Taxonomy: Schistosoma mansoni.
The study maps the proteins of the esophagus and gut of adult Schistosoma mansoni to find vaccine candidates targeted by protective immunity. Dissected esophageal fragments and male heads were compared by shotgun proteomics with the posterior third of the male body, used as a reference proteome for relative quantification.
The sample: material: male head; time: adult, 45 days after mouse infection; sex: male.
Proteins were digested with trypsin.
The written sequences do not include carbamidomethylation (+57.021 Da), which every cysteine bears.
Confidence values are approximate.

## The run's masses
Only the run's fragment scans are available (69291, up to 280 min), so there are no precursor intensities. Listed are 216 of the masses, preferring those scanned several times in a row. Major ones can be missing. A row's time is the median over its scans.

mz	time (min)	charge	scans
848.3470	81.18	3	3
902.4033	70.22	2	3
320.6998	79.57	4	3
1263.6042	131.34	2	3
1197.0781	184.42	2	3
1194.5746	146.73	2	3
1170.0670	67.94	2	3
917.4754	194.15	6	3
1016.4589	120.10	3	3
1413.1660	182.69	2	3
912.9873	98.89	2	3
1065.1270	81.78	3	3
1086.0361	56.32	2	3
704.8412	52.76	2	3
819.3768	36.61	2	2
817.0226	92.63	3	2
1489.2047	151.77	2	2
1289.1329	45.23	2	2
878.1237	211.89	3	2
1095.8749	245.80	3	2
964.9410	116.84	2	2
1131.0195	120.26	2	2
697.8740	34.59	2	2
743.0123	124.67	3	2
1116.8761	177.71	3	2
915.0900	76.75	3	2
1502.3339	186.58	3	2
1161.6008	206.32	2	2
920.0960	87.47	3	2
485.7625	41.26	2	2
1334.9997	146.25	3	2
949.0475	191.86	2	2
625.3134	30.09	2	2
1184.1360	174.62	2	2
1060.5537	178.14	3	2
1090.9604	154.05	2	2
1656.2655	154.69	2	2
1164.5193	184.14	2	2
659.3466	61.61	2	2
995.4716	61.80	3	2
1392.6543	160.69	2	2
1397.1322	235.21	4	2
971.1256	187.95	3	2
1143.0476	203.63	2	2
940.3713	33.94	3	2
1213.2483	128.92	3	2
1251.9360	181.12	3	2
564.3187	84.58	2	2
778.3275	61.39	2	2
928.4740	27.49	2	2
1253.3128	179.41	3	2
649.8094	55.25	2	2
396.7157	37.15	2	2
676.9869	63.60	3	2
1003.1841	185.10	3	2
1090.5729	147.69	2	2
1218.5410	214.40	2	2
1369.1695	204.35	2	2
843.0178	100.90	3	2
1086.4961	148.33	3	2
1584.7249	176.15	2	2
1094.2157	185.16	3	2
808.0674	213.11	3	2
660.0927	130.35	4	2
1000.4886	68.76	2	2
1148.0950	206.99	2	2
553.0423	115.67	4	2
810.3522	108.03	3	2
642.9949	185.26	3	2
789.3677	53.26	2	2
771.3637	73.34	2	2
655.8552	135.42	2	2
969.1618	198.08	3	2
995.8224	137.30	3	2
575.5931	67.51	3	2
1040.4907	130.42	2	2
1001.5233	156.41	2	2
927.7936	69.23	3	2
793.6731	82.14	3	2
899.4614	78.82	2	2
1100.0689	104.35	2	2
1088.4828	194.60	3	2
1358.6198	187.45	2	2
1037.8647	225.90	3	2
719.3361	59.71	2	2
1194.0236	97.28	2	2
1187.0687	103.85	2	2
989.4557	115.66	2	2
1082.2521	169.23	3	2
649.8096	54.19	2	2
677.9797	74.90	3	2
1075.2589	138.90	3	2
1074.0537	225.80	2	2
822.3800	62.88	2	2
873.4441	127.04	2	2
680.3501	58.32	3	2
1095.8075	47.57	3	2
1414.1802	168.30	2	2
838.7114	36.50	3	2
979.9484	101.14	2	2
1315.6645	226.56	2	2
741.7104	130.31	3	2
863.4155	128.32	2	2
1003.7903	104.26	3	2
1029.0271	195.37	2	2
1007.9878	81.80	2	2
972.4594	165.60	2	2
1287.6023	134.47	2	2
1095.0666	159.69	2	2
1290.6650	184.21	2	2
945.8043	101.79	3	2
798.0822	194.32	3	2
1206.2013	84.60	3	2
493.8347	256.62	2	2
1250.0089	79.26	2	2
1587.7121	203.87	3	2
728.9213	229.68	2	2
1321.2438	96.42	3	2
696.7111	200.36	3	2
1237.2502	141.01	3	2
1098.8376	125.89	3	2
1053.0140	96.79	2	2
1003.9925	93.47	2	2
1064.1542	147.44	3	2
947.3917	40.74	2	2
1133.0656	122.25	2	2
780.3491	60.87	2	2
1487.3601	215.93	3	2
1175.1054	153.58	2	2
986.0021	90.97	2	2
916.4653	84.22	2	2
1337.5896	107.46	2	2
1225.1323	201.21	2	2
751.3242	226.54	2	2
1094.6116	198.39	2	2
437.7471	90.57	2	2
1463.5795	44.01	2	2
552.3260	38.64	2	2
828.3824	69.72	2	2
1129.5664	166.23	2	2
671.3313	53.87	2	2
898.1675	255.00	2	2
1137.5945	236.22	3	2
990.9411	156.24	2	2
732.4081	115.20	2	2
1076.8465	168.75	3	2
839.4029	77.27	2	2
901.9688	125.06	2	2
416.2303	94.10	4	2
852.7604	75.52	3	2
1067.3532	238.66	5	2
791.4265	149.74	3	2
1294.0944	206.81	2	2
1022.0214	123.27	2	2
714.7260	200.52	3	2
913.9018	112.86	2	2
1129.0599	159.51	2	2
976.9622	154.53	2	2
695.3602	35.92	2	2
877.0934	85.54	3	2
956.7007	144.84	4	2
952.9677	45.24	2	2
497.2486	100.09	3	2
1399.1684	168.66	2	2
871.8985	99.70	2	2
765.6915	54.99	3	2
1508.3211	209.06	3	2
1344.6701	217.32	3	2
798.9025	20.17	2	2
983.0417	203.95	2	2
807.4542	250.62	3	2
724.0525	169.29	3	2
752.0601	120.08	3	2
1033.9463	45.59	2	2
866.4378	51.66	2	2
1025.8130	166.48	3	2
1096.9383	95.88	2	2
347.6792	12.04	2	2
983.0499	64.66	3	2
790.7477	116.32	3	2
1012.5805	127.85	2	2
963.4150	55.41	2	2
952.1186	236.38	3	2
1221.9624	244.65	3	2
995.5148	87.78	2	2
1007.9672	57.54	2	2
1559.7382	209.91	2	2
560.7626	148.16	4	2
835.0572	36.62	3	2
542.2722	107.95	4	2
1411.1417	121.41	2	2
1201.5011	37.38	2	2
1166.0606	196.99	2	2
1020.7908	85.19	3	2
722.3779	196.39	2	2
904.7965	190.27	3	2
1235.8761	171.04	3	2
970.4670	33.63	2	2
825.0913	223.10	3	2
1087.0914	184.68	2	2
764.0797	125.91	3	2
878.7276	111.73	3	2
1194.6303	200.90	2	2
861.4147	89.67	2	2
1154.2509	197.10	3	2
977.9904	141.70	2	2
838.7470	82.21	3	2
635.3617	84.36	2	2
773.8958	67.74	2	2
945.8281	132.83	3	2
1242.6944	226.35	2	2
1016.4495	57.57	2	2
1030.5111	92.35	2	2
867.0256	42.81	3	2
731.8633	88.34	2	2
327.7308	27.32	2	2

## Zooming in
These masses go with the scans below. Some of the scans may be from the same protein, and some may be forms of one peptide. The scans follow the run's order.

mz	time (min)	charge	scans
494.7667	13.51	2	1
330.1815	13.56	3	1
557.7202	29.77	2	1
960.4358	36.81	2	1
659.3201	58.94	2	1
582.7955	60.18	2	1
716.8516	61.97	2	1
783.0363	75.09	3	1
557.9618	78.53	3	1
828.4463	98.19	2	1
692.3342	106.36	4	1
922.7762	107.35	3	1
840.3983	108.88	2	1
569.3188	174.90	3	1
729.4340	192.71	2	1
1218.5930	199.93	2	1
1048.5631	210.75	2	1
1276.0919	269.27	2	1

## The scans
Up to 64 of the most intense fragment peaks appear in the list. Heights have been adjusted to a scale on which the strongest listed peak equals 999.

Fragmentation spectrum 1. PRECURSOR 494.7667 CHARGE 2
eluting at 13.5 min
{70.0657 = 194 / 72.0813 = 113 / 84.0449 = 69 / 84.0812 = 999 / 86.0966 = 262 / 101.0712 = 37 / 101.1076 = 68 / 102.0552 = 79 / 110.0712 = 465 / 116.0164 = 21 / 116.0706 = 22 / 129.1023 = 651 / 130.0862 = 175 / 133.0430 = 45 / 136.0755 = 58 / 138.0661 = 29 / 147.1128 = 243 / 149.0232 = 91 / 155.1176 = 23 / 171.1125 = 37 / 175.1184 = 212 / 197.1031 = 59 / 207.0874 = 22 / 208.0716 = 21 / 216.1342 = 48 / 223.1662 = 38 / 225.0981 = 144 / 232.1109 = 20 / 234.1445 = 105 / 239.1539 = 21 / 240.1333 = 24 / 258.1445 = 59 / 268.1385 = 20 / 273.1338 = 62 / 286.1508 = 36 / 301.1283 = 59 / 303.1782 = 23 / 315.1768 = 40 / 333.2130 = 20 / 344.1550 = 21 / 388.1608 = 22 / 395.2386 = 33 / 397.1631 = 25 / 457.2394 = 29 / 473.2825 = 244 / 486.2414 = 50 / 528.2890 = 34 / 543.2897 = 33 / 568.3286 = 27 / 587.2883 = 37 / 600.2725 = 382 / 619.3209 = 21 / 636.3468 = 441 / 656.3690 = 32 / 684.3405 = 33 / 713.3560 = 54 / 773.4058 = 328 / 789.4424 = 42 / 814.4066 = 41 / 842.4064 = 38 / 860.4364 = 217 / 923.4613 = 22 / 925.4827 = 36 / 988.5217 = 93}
Ions assigned: 175.1184 is y1 +R, 303.1782 is y2 +Q, 473.2825 is y4 +GI, 636.3468 is y5 +Y, 773.4058 is y6 +H, 860.4364 is y7 +S, 216.1342 is b2 +KS, 286.1508 is y2-NH3, 619.3209 is y5-NH3, 101.1076 is a1, 388.1608 is int SHY, 84.0449 is imm. Q-NH3, 84.0812 is imm. K-NH3, 86.0966 is imm. L/I, 101.0712 is imm. Q, 110.0712 is imm. H, 136.0755 is imm. Y
Candidate: KSHYGIQR
Match confidence: 0.90

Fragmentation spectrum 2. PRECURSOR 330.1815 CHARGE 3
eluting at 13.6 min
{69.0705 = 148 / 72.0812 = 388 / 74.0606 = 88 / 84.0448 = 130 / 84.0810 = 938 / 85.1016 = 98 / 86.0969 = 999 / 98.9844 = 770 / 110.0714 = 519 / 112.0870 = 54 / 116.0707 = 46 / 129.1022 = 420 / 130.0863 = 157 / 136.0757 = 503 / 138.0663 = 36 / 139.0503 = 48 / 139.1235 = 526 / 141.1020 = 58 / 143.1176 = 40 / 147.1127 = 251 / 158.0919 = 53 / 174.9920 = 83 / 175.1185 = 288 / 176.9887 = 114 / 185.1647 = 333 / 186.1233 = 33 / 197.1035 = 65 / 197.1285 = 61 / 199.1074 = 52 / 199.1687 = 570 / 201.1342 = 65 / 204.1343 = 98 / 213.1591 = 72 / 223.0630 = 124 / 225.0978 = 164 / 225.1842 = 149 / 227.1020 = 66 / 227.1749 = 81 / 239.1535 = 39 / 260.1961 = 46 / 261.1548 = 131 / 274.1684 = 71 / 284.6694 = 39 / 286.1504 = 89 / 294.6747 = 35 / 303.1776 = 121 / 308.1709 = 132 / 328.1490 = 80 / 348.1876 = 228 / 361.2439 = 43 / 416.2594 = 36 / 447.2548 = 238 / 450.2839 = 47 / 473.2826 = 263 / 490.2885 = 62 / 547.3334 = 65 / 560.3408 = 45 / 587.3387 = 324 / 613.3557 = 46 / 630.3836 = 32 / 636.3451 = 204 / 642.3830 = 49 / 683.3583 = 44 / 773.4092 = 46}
The same neutral mass as scan 1, at another charge and at about the same time. Shared peaks include scan 1's y1, y2, y4, y5 and y6.
Ions assigned: 175.1185 is y1 +R, 303.1776 is y2 +Q, 416.2594 is y3 +I, 473.2826 is y4 +G, 636.3451 is y5 +Y, 773.4092 is y6 +H, 158.0919 is y1-NH3, 286.1504 is y2-NH3, 199.1074 is b2-NH3, 84.0448 is imm. Q-NH3, 84.0810 is imm. K-NH3, 86.0969 is imm. L/I, 110.0714 is imm. H, 112.0870 is imm. R-NH3, 136.0757 is imm. Y
Candidate: KSHYGIQR
Match confidence: 0.99

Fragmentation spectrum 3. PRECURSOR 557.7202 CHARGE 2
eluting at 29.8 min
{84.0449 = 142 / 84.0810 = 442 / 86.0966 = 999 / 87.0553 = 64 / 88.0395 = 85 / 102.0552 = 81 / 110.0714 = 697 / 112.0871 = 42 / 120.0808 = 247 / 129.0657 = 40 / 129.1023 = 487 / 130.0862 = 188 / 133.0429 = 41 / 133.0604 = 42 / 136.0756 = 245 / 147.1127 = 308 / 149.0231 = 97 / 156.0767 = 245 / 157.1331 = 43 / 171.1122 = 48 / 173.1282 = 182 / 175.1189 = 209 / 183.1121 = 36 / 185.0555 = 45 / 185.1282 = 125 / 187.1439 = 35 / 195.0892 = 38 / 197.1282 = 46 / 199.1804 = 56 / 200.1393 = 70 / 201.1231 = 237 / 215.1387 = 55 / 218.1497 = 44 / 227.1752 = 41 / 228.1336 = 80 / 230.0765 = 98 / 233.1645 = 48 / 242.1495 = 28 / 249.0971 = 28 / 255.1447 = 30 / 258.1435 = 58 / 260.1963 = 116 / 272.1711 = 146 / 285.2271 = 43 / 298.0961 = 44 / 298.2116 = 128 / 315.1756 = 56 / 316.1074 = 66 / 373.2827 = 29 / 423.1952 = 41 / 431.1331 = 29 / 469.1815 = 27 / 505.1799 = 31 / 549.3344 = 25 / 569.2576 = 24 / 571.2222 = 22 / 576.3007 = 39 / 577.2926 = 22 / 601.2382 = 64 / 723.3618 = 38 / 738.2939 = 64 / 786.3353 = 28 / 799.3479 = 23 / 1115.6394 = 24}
Ions assigned: 156.0767 is y1 +H, 316.1074 is y2 +C, 431.1331 is y3 +D, 601.2382 is y5 +GI, 738.2939 is y6 +H, 230.0765 is b2 +DN, 571.2222 is b5 +FHG, 799.3479 is b7 +ID, 298.0961 is y2-H2O, 249.0971 is b4-NH3²⁺, 88.0395 is a1, 423.1952 is int HGID, 86.0966 is imm. L/I, 87.0553 is imm. N, 110.0714 is imm. H, 120.0808 is imm. F, 133.0429 is imm. C(cam)
Candidate: DNFHGIDCH
Match confidence: 0.90

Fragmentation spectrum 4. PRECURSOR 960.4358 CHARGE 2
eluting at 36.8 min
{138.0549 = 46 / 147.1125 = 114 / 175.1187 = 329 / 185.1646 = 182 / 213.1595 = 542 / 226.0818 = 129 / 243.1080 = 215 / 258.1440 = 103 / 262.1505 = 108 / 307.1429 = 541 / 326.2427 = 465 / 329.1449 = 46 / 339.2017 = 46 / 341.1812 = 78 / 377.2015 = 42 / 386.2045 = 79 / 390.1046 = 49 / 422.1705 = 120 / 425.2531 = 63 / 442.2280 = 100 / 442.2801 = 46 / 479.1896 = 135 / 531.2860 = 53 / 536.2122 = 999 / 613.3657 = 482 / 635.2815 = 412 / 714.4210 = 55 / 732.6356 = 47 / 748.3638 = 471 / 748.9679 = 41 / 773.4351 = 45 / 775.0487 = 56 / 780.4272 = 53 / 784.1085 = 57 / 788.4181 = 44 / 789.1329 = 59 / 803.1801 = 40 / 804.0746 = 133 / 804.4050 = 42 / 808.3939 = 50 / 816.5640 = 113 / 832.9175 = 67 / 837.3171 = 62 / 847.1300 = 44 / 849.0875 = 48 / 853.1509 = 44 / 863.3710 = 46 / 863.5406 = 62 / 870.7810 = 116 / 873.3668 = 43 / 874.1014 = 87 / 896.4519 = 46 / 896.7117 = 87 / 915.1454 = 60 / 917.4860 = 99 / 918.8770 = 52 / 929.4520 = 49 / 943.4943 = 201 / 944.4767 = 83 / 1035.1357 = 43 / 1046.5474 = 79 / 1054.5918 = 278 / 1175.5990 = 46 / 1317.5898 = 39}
Ions assigned: 147.1125 is y1 +K, 613.3657 is y5, 1054.5918 is y9, 243.1080 is b2 +NQ, 258.1440 is y2-NH3, 386.2045 is y3-NH3, 226.0818 is b2-NH3
Candidate: NQMM(ox)DTEPDKTPLQQK
Match confidence: 0.60
Lower-ranked matches: NQM(ox)MDTEPDKTPLQQK 0.30
Localization is not certain.

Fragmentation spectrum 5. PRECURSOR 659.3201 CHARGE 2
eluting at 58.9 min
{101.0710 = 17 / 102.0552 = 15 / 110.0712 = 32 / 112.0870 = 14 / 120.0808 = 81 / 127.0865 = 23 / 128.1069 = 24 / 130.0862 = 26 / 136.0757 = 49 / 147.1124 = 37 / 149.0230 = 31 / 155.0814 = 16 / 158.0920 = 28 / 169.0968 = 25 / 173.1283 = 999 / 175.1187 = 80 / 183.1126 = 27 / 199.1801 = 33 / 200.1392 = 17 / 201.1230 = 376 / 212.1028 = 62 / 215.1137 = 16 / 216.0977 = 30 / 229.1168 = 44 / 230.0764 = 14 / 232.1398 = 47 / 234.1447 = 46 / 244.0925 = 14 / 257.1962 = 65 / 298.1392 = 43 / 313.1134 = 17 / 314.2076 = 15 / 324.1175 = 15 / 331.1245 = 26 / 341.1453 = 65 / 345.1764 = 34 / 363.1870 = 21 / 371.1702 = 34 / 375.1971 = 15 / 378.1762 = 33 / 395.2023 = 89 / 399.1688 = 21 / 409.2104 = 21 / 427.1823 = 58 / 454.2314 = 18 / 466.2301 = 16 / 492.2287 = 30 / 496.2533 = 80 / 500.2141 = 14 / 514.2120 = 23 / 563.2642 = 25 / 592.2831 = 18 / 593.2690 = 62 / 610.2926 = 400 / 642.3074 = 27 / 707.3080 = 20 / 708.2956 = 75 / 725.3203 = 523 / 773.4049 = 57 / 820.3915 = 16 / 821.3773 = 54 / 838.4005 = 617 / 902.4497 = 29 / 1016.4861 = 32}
Ions assigned: 147.1124 is y1 +K, 234.1447 is y2 +S, 363.1870 is y3 +E, 492.2287 is y4 +E, 563.2642 is y5 +A, 773.4049 is y7 +LP, 902.4497 is y8 +E, 1016.4861 is y9 +N, 130.0862 is y1-NH3, 345.1764 is y3-H2O, 642.3074 is y6-H2O, 399.1688 is b4-NH3, 102.0552 is imm. E, 120.0808 is imm. F
Candidate: FGPNELPAEESK
Match confidence: 0.90

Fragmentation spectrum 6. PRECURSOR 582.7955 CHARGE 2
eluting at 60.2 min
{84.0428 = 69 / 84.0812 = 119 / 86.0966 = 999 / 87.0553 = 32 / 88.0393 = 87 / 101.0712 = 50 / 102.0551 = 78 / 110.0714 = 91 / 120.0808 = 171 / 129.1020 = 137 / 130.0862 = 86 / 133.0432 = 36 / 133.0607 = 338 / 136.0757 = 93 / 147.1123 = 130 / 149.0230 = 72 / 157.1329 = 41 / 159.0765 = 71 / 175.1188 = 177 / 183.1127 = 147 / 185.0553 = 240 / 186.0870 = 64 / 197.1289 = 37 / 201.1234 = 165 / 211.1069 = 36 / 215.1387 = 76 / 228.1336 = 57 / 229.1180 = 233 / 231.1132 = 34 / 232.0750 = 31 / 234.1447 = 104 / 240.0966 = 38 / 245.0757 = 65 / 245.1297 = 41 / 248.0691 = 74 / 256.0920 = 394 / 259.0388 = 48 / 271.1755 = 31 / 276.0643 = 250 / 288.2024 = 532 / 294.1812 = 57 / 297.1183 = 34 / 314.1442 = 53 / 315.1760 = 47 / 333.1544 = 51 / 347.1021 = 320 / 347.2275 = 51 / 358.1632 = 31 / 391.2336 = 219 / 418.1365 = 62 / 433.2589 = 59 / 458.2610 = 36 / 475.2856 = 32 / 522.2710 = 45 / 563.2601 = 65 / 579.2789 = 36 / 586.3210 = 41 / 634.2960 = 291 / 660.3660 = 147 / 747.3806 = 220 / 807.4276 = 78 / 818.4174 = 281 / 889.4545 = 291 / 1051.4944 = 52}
Ions assigned: 147.1123 is y1 +K, 234.1447 is y2 +S, 347.2275 is y3 +L, 475.2856 is y4 +Q, 660.3660 is y6 +GQ, 807.4276 is y7 +F, 1051.4944 is y9 +DE, 229.1180 is b2 +LD, 358.1632 is b3 +E, 129.1020 is y1-H2O, 130.0862 is y1-NH3, 458.2610 is y4-NH3, 586.3210 is y5-NH3, 211.1069 is b2-H2O, 201.1234 is a2, 314.1442 is int GQQ, 333.1544 is int FGQ, 84.0428 is imm. E-H2O, 84.0812 is imm. K-NH3, 86.0966 is imm. L/I, 88.0393 is imm. D, 101.0712 is imm. Q, 102.0551 is imm. E, 120.0808 is imm. F
Candidate: LDEFGQQLSK
Match confidence: 0.99
Further peaks fit a co-eluting peptide: DCAAIACDLR [z=2] - 175.1188 is y1, 276.0643 is b2, 288.2024 is y2, 347.1021 is b3, 418.1365 is b4, 563.2601 is y4, 634.2960 is y5, 747.3806 is y6, 818.4174 is y7, 889.4545 is y8

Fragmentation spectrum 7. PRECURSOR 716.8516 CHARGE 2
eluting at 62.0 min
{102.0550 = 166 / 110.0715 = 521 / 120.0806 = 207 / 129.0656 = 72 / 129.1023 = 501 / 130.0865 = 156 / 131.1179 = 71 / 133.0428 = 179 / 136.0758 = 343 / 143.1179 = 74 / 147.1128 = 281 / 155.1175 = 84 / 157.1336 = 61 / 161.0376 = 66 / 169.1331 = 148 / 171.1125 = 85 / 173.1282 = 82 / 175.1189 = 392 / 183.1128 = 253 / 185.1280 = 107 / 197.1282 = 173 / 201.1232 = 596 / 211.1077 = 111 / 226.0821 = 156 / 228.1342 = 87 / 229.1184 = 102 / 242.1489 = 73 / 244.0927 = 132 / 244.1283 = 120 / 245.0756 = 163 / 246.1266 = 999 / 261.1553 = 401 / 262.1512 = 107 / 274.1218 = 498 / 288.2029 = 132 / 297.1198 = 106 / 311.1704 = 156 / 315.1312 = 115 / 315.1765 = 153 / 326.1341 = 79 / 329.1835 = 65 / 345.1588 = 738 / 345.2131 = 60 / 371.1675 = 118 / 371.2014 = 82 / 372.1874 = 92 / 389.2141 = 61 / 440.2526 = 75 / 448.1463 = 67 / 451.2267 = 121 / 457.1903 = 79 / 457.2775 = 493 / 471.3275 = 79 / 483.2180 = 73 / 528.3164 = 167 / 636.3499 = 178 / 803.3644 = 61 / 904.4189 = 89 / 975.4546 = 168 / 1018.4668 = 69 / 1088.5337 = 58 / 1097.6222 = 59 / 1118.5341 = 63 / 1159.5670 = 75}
Ions assigned: 147.1128 is y1 +K, 261.1553 is y2 +N, 457.2775 is y4 +PV, 528.3164 is y5 +A, 803.3644 is y7 +CD, 904.4189 is y8 +T, 975.4546 is y9 +A, 1088.5337 is y10 +L, 1159.5670 is y11 +A, 274.1218 is b2 +CL, 345.1588 is b3 +A, 129.1023 is y1-H2O, 130.0865 is y1-NH3, 244.1283 is y2-NH3, 440.2526 is y4-NH3, 133.0428 is a1, 246.1266 is a2, 311.1704 is int PVN, 448.1463 is int ATCD
Candidate: CLALATCDAPVNK
Match confidence: 0.99

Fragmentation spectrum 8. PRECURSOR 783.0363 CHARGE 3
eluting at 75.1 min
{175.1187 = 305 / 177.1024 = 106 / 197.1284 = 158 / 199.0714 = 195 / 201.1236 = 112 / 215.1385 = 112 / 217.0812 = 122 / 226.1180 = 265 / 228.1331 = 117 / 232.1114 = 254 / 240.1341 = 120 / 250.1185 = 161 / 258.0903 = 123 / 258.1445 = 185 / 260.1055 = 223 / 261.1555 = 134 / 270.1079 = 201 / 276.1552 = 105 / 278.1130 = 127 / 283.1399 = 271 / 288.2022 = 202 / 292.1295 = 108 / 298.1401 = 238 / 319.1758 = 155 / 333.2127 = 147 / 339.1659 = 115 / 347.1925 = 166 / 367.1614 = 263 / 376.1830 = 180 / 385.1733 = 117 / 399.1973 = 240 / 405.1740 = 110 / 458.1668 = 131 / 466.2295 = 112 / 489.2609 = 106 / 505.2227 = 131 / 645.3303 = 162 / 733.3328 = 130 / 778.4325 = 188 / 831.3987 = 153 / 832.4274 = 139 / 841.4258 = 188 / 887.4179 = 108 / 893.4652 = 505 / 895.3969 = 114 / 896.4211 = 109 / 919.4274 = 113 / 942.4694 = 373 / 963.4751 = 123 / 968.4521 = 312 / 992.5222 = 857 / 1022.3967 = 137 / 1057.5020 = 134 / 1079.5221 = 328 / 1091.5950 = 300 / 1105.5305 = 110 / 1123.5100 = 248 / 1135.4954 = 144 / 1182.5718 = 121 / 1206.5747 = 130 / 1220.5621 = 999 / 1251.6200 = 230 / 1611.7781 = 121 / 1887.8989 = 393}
Ions assigned: 276.1552 is y2 +EK, 347.1925 is y3 +A, 895.3969 is y7, 919.4274 is y14²⁺, 283.1399 is b3 +GPQ, 258.1445 is y2-H2O, 831.3987 is y7-CH4SO, 1206.5747 is y10-CH4SO, 887.4179 is y14-CH4SO²⁺
Candidate: GPQLNYYQLTHHM(ox)QCLAEK
Match confidence: 0.90
Further peaks fit a co-eluting peptide: ESVCVVDSATSVSVK [z=2] - 217.0812 is b2, 333.2127 is y3, 778.4325 is y8, 992.5222 is y10, 1091.5950 is y11, 1135.4954 is b11, 1251.6200 is y12

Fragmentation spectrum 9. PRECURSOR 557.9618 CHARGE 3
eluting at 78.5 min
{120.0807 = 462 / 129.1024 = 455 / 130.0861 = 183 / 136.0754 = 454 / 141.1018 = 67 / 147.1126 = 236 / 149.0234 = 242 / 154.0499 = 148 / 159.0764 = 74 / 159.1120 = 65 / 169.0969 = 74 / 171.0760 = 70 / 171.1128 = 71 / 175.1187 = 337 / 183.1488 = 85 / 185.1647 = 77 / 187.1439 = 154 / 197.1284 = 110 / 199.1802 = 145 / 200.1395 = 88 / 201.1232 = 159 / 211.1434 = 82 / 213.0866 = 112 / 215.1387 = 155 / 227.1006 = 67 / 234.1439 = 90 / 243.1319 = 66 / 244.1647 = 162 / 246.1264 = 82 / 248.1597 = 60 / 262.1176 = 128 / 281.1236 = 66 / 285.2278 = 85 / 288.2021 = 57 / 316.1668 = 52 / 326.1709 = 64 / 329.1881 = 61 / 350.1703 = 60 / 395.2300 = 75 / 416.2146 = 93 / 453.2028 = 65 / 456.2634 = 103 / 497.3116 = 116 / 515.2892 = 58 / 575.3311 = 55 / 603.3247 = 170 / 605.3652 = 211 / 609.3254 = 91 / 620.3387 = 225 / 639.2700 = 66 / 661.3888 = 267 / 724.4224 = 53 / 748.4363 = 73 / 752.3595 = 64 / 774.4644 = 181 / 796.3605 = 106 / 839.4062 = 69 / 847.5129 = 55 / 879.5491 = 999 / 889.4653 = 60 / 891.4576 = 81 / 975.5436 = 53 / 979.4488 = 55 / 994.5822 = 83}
Ions assigned: 147.1126 is y1 +K, 234.1439 is y2 +S, 620.3387 is y6, 748.4363 is y7 +K, 847.5129 is y8 +V, 975.5436 is y9 +Q, 129.1024 is y1-H2O, 130.0861 is y1-NH3, 171.0760 is b2-CH4SO, 316.1668 is int PAF, 350.1703 is int SVY, 120.0807 is imm. F, 136.0754 is imm. Y
Candidate: SM(ox)SVYLQVKPAFASK
Match confidence: 0.90

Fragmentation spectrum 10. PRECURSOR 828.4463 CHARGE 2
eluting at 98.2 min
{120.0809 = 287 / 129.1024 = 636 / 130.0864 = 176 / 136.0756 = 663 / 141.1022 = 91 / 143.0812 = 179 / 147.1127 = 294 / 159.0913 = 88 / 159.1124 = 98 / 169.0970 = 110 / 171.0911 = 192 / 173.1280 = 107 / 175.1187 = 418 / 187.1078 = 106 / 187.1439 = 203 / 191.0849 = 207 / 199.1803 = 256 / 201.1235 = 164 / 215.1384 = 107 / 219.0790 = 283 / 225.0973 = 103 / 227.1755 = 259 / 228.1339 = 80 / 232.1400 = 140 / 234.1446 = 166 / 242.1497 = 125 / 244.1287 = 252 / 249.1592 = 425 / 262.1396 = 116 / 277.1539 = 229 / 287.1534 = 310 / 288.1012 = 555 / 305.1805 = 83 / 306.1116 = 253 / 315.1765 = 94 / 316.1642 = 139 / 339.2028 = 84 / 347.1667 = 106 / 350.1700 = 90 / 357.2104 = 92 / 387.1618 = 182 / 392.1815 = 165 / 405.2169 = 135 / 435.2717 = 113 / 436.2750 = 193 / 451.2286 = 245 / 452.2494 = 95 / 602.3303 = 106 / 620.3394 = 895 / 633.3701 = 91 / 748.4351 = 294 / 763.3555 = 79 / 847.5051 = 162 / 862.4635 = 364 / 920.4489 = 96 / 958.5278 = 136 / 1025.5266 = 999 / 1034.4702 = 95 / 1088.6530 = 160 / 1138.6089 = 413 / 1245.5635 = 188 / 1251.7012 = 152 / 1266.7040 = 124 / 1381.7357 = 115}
Against scan 9, the neutral mass is about 15.99 Da lighter. Shared peaks include that scan's y1, y2, y6, y7 and y8.
Ions assigned: 147.1127 is y1 +K, 234.1446 is y2 +S, 305.1805 is y3 +A, 452.2494 is y4 +F, 620.3394 is y6 +PA, 748.4351 is y7 +K, 847.5051 is y8 +V, 1088.6530 is y10 +LQ, 1251.7012 is y11 +Y, 219.0790 is b2 +SM, 306.1116 is b3 +S, 129.1024 is y1-H2O, 130.0864 is y1-NH3, 602.3303 is y6-H2O, 958.5278 is y9-NH3, 288.1012 is b3-H2O, 191.0849 is a2, 316.1642 is int PAF, 350.1700 is int SVY, 120.0809 is imm. F, 136.0756 is imm. Y
Candidate: SMSVYLQVKPAFASK
Match confidence: 0.99

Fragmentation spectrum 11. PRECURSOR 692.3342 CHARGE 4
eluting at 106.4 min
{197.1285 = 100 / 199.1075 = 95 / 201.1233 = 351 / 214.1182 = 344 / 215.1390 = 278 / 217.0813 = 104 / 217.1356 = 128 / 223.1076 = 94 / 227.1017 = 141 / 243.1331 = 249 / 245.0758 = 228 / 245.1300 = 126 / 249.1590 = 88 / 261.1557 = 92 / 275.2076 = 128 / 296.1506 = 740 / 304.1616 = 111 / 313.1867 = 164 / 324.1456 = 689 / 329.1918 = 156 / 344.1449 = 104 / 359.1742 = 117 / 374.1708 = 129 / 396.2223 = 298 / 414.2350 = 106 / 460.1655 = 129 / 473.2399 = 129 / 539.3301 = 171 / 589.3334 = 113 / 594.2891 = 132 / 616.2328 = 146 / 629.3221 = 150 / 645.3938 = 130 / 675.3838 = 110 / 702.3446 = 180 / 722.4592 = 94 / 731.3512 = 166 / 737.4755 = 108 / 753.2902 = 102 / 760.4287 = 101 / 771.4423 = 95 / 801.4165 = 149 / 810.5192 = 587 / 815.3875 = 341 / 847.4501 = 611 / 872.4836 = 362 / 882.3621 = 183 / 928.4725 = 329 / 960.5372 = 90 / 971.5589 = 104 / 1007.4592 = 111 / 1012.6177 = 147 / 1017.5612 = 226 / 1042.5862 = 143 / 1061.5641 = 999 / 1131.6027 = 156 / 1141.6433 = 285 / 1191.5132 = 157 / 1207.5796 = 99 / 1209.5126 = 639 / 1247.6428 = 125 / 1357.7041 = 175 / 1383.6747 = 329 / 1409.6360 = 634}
Ions assigned: 275.2076 is y2 +KK, 645.3938 is y5 +EQI, 760.4287 is y6 +D, 847.4501 is y7 +S, 960.5372 is y8 +L, 1017.5612 is y9 +G, 1131.6027 is y10 +N, 1357.7041 is y12 +PE, 201.1233 is b2 +TV, 1207.5796 is b10, 1409.6360 is b12 +SD, 1383.6747 is precursor²⁺
Candidate: TVDEVLHHFESDPENGLSDEQIKK
Match confidence: 0.90

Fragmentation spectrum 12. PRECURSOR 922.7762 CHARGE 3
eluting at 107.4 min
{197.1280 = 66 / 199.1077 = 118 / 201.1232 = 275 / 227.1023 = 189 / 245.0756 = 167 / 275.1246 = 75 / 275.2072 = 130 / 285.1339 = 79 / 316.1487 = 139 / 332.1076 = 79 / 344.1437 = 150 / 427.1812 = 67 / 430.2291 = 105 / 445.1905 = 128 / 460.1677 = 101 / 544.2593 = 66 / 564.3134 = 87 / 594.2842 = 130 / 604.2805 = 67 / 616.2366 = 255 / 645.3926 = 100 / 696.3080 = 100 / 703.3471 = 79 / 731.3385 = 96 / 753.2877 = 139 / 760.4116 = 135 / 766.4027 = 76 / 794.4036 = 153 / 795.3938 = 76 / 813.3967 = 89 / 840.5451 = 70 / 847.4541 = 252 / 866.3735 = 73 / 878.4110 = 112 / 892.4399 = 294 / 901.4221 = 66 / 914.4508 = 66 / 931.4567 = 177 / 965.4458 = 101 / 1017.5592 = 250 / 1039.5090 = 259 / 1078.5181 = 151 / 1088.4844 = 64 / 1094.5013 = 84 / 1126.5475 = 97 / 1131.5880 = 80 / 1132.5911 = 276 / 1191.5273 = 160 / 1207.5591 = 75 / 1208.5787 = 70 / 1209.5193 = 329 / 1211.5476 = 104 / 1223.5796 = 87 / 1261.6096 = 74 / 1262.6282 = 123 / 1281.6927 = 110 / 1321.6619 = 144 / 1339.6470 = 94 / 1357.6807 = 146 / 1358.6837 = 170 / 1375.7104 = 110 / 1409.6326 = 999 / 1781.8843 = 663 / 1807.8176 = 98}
Same neutral mass as scan 11, in a different charge state. Shared peaks include scan 11's b12, y2, y5, y6, y7, y9, y10 and y12.
Ions assigned: 275.2072 is y2 +KK, 645.3926 is y5 +EQI, 760.4116 is y6 +D, 847.4541 is y7 +S, 1017.5592 is y9 +GL, 1131.5880 is y10 +N, 1357.6807 is y12 +PE, 201.1232 is b2 +TV, 316.1487 is b3 +D, 445.1905 is b4 +E, 544.2593 is b5 +V, 794.4036 is b7 +LH, 931.4567 is b8 +H, 1078.5181 is b9 +F, 1207.5591 is b10 +E, 604.2805 is b10²⁺, 1409.6326 is b12 +SD, 427.1812 is b4-H2O, 696.3080 is b12-H2O²⁺, 866.3735 is b15-H2O²⁺, 766.4027 is a7, 332.1076 is int ESD, 344.1437 is int VDE, 460.1677 is int SDEQ, 1358.6837 is y12 iso1
Candidate: TVDEVLHHFESDPENGLSDEQIKK
Match confidence: 0.99

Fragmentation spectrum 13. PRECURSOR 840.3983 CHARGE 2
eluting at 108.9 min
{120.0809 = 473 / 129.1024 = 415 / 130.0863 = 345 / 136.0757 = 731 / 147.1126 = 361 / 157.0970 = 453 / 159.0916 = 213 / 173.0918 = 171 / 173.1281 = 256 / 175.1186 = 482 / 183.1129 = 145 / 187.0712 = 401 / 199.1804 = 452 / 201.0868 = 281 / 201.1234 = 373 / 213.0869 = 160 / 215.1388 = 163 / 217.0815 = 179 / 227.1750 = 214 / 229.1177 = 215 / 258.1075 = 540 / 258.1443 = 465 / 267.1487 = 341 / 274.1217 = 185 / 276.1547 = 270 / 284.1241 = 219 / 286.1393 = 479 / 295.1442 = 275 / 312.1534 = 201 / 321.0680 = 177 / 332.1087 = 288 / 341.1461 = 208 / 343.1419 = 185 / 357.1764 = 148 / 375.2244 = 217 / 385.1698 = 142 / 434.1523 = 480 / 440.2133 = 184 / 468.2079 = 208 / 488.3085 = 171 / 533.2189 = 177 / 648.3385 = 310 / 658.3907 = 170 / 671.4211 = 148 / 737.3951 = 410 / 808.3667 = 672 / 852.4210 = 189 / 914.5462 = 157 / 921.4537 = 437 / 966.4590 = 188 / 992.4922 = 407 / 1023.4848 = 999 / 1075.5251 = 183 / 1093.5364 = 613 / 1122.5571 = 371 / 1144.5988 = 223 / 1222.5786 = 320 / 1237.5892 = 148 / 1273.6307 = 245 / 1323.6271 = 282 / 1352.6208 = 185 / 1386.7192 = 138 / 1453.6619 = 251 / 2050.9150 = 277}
Ions assigned: 147.1126 is y1 +K, 276.1547 is y2 +E, 375.2244 is y3 +V, 488.3085 is y4 +L, 648.3385 is y5 +C, 808.3667 is y6 +C, 921.4537 is y7 +L, 992.4922 is y8 +A, 1093.5364 is y9 +T, 1222.5786 is y10 +E, 1323.6271 is y11 +T, 157.0970 is b2 +VG, 286.1393 is b3 +E, 357.1764 is b4 +A, 130.0863 is y1-NH3, 1075.5251 is y9-H2O, 440.2133 is b5-H2O, 129.1024 is a2, 258.1443 is a3, 258.1075 is int GEA, 434.1523 is int LCC, 533.2189 is int CCLV
Candidate: VGEATETALCCLVEK
Match confidence: 0.99

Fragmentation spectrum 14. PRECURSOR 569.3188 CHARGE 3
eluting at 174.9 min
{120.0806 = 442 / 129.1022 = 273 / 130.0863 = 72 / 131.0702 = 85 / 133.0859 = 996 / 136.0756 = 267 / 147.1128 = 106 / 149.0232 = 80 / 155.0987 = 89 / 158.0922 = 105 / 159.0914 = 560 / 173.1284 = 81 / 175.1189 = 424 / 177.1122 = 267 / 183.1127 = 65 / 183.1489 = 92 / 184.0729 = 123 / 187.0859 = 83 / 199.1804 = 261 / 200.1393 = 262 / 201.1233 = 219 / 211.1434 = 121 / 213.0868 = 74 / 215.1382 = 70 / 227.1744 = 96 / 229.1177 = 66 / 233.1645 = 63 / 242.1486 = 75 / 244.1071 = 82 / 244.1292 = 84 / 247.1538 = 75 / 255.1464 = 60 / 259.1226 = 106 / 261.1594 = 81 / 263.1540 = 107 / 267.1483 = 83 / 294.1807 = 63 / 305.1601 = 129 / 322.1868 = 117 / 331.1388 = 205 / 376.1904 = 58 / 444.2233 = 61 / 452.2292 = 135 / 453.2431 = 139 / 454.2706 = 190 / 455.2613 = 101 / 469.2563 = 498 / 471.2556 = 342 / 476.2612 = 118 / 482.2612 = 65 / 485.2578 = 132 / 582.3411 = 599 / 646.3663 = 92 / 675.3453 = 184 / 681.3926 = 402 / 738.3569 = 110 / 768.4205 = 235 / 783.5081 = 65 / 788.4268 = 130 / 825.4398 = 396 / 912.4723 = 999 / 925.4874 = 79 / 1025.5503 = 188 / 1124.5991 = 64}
Ions assigned: 175.1189 is y1 +R, 322.1868 is y2 +F, 469.2563 is y3 +F, 582.3411 is y4 +L, 768.4205 is y5 +W, 825.4398 is y6 +G, 912.4723 is y7 +S, 1025.5503 is y8 +I, 471.2556 is b4, 681.3926 is b6 +PL, 1124.5991 is b10, 158.0922 is y1-NH3, 305.1601 is y2-NH3, 452.2292 is y3-NH3, 453.2431 is b4-H2O, 200.1393 is a2, 173.1284 is int IS-CO, 183.1127 is int IS-H2O, 183.1489 is int PL-CO, 199.1804 is int LI-CO, 201.1233 is int IS, 211.1434 is int PL, 213.0868 is int DP, 227.1744 is int LI, 233.1645 is int LF-CO, 244.1071 is int GW, 244.1292 is int KD, 261.1594 is int LF, 331.1388 is int SGW, 444.2233 is int ISGW, 120.0806 is imm. F, 159.0914 is imm. W
Candidate: NIKDPLISGWLFFR
Match confidence: 0.99

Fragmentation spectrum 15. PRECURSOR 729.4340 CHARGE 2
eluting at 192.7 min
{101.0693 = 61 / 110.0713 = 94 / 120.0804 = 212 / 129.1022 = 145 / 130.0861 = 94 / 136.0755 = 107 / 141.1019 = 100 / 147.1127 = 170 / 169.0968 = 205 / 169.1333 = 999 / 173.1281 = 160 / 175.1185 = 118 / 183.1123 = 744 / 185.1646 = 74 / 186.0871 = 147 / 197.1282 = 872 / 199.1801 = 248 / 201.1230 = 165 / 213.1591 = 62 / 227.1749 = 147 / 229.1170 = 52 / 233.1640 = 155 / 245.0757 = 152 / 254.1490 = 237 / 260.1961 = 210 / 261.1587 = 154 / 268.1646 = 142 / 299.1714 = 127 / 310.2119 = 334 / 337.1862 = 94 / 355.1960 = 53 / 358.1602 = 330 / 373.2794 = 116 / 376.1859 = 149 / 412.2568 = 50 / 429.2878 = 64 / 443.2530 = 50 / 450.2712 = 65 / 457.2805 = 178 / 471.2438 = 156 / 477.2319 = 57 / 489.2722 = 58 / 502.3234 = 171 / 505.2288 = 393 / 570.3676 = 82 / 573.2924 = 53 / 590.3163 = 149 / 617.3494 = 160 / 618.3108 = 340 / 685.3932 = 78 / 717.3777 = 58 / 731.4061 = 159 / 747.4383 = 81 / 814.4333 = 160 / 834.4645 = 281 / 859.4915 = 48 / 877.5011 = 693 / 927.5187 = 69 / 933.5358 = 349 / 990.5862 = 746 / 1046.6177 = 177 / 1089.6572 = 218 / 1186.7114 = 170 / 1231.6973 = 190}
Ions assigned: 147.1127 is y1 +K, 260.1961 is y2 +L, 373.2794 is y3 +I, 502.3234 is y4 +E, 617.3494 is y5 +D, 877.5011 is y7 +FI, 990.5862 is y8 +I, 1089.6572 is y9 +V, 1186.7114 is y10 +P, 201.1230 is b2 +IS, 129.1022 is y1-H2O, 130.0861 is y1-NH3, 859.4915 is y7-H2O, 183.1123 is b2-H2O, 254.1490 is b3-H2O, 450.2712 is b5-H2O, 173.1281 is a2, 268.1646 is int APV, 310.2119 is int PVI, 355.1960 is int SAPV, 358.1602 is int IDE, 376.1859 is int FID, 457.2805 is int PVIF, 471.2438 is int IDEI, 489.2722 is int IFID, 505.2288 is int FIDE, 570.3676 is int PVIFI, 685.3932 is int PVIFID, 120.0804 is imm. F
Candidate: ISAPVIFIDEILK
Match confidence: 0.99

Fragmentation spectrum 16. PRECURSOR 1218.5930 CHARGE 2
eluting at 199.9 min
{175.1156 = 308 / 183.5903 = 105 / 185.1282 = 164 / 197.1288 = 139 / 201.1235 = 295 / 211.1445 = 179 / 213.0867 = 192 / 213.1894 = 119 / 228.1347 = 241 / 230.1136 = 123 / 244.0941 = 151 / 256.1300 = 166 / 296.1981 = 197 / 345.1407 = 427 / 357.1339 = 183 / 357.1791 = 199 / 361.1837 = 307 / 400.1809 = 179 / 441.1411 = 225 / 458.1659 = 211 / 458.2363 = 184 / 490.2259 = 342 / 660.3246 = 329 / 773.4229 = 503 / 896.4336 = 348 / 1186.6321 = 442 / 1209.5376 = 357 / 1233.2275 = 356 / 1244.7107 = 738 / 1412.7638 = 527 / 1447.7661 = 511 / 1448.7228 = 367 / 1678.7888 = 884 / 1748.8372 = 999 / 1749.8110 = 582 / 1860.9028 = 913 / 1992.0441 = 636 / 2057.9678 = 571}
Ions assigned: 175.1156 is y1 +R, 361.1837 is y3 +EG, 490.2259 is y4 +E, 660.3246 is y6 +AV, 773.4229 is y7 +L, 1186.6321 is y11, 1447.7661 is y13 +NF, 1748.8372 is y16 +ADD, 230.1136 is b3 +SAA, 345.1407 is b4 +D, 458.1659 is b5-H2O, 2057.9678 is b20-H2O
Candidate: SAADMVLADDNFNSIVLAVEEGR
Match confidence: 0.90

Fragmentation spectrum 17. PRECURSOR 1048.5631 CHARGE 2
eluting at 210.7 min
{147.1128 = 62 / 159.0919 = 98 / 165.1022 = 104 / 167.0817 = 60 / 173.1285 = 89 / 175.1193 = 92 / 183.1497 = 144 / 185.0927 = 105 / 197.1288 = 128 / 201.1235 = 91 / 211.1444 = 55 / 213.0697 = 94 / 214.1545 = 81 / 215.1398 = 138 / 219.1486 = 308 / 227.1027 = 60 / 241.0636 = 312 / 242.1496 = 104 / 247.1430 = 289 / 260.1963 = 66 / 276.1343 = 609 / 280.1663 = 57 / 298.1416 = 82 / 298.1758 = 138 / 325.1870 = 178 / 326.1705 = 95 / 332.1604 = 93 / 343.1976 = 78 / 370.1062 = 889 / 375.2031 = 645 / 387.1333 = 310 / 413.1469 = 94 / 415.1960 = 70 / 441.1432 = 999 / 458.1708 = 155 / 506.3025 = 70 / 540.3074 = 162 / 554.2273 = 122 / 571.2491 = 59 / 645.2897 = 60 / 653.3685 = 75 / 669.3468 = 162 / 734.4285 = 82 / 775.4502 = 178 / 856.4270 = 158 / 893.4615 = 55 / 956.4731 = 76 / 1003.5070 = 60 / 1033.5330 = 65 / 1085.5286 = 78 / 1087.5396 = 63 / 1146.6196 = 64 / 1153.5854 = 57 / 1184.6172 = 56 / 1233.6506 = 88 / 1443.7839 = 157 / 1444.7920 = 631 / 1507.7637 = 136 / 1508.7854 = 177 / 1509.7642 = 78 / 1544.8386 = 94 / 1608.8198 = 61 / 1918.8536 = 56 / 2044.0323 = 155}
Ions assigned: 147.1128 is y1 +K, 260.1963 is y2 +I, 506.3025 is y4 +M(ox)V, 653.3685 is y5 +F, 1507.7637 is y12, 1608.8198 is y13 +T, 247.1430 is b2 +VF, 375.2031 is b3 +Q, 775.4502 is y6-CH4SO, 1033.5330 is y8-CH4SO, 1146.6196 is y9-CH4SO, 1233.6506 is y10-CH4SO, 1443.7839 is y12-CH4SO, 1544.8386 is y13-CH4SO, 219.1486 is a2, 159.0919 is imm. W
Candidate: VFQITPLSLEEWFM(ox)VIK
Match confidence: 0.99

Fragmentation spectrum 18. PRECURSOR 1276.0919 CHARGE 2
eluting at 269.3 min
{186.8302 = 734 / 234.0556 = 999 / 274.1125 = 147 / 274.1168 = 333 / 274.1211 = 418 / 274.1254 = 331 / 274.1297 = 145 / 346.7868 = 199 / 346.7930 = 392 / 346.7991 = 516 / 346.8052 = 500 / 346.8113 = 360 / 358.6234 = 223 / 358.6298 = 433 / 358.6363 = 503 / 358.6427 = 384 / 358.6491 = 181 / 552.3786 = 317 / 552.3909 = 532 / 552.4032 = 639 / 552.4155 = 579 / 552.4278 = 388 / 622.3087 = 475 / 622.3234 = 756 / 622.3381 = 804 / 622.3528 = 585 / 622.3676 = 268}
Ions assigned: nothing assigned
Candidate: not identified

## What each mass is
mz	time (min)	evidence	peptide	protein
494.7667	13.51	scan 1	KSHYGIQR	Calcium-transporting ATPase (A0A5K4EN06)
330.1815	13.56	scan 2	KSHYGIQR	Calcium-transporting ATPase (A0A5K4EN06)
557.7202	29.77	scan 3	DNFHGIDCH	Calcium-transporting ATPase (A0A5K4EN06)
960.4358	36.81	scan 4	NQMM(ox)DTEPDKTPLQQK (site uncertain)	Calcium-transporting ATPase (A0A5K4EN06)
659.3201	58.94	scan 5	FGPNELPAEESK	Calcium-transporting ATPase (A0A5K4EN06)
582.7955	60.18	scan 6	LDEFGQQLSK	Calcium-transporting ATPase (A0A5K4EN06)
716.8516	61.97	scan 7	CLALATCDAPVNK	Calcium-transporting ATPase (A0A5K4EN06)
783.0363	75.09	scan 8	GPQLNYYQLTHHM(ox)QCLAEK	Calcium-transporting ATPase (A0A5K4EN06)
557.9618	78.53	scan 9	SM(ox)SVYLQVKPAFASK	Calcium-transporting ATPase (A0A5K4EN06)
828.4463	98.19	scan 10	SMSVYLQVKPAFASK	Calcium-transporting ATPase (A0A5K4EN06)
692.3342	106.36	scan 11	TVDEVLHHFESDPENGLSDEQIKK	Calcium-transporting ATPase (A0A5K4EN06)
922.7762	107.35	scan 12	TVDEVLHHFESDPENGLSDEQIKK	Calcium-transporting ATPase (A0A5K4EN06)
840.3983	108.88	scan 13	VGEATETALCCLVEK	Calcium-transporting ATPase (A0A5K4EN06)
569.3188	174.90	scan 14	NIKDPLISGWLFFR	Calcium-transporting ATPase (A0A5K4EN06)
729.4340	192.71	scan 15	ISAPVIFIDEILK	Calcium-transporting ATPase (A0A5K4EN06)
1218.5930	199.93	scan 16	SAADMVLADDNFNSIVLAVEEGR	Calcium-transporting ATPase (A0A5K4EN06)
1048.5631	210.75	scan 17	VFQITPLSLEEWFM(ox)VIK	Calcium-transporting ATPase (A0A5K4EN06)
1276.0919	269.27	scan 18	unknown	-

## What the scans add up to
- Scans 1, 2, 3, 4, 5, 6, 7, 8, 9, 10, 11, 12, 13, 14, 15, 16 and 17: 14 peptides of Calcium-transporting ATPase (A0A5K4EN06). These scans cover residues 8-31, 36-47, 132-139, 237-262, 437-451, 493-507, 570-582, 738-760, 832-845, 871-898 and 1014-1043 of its 1060 residues.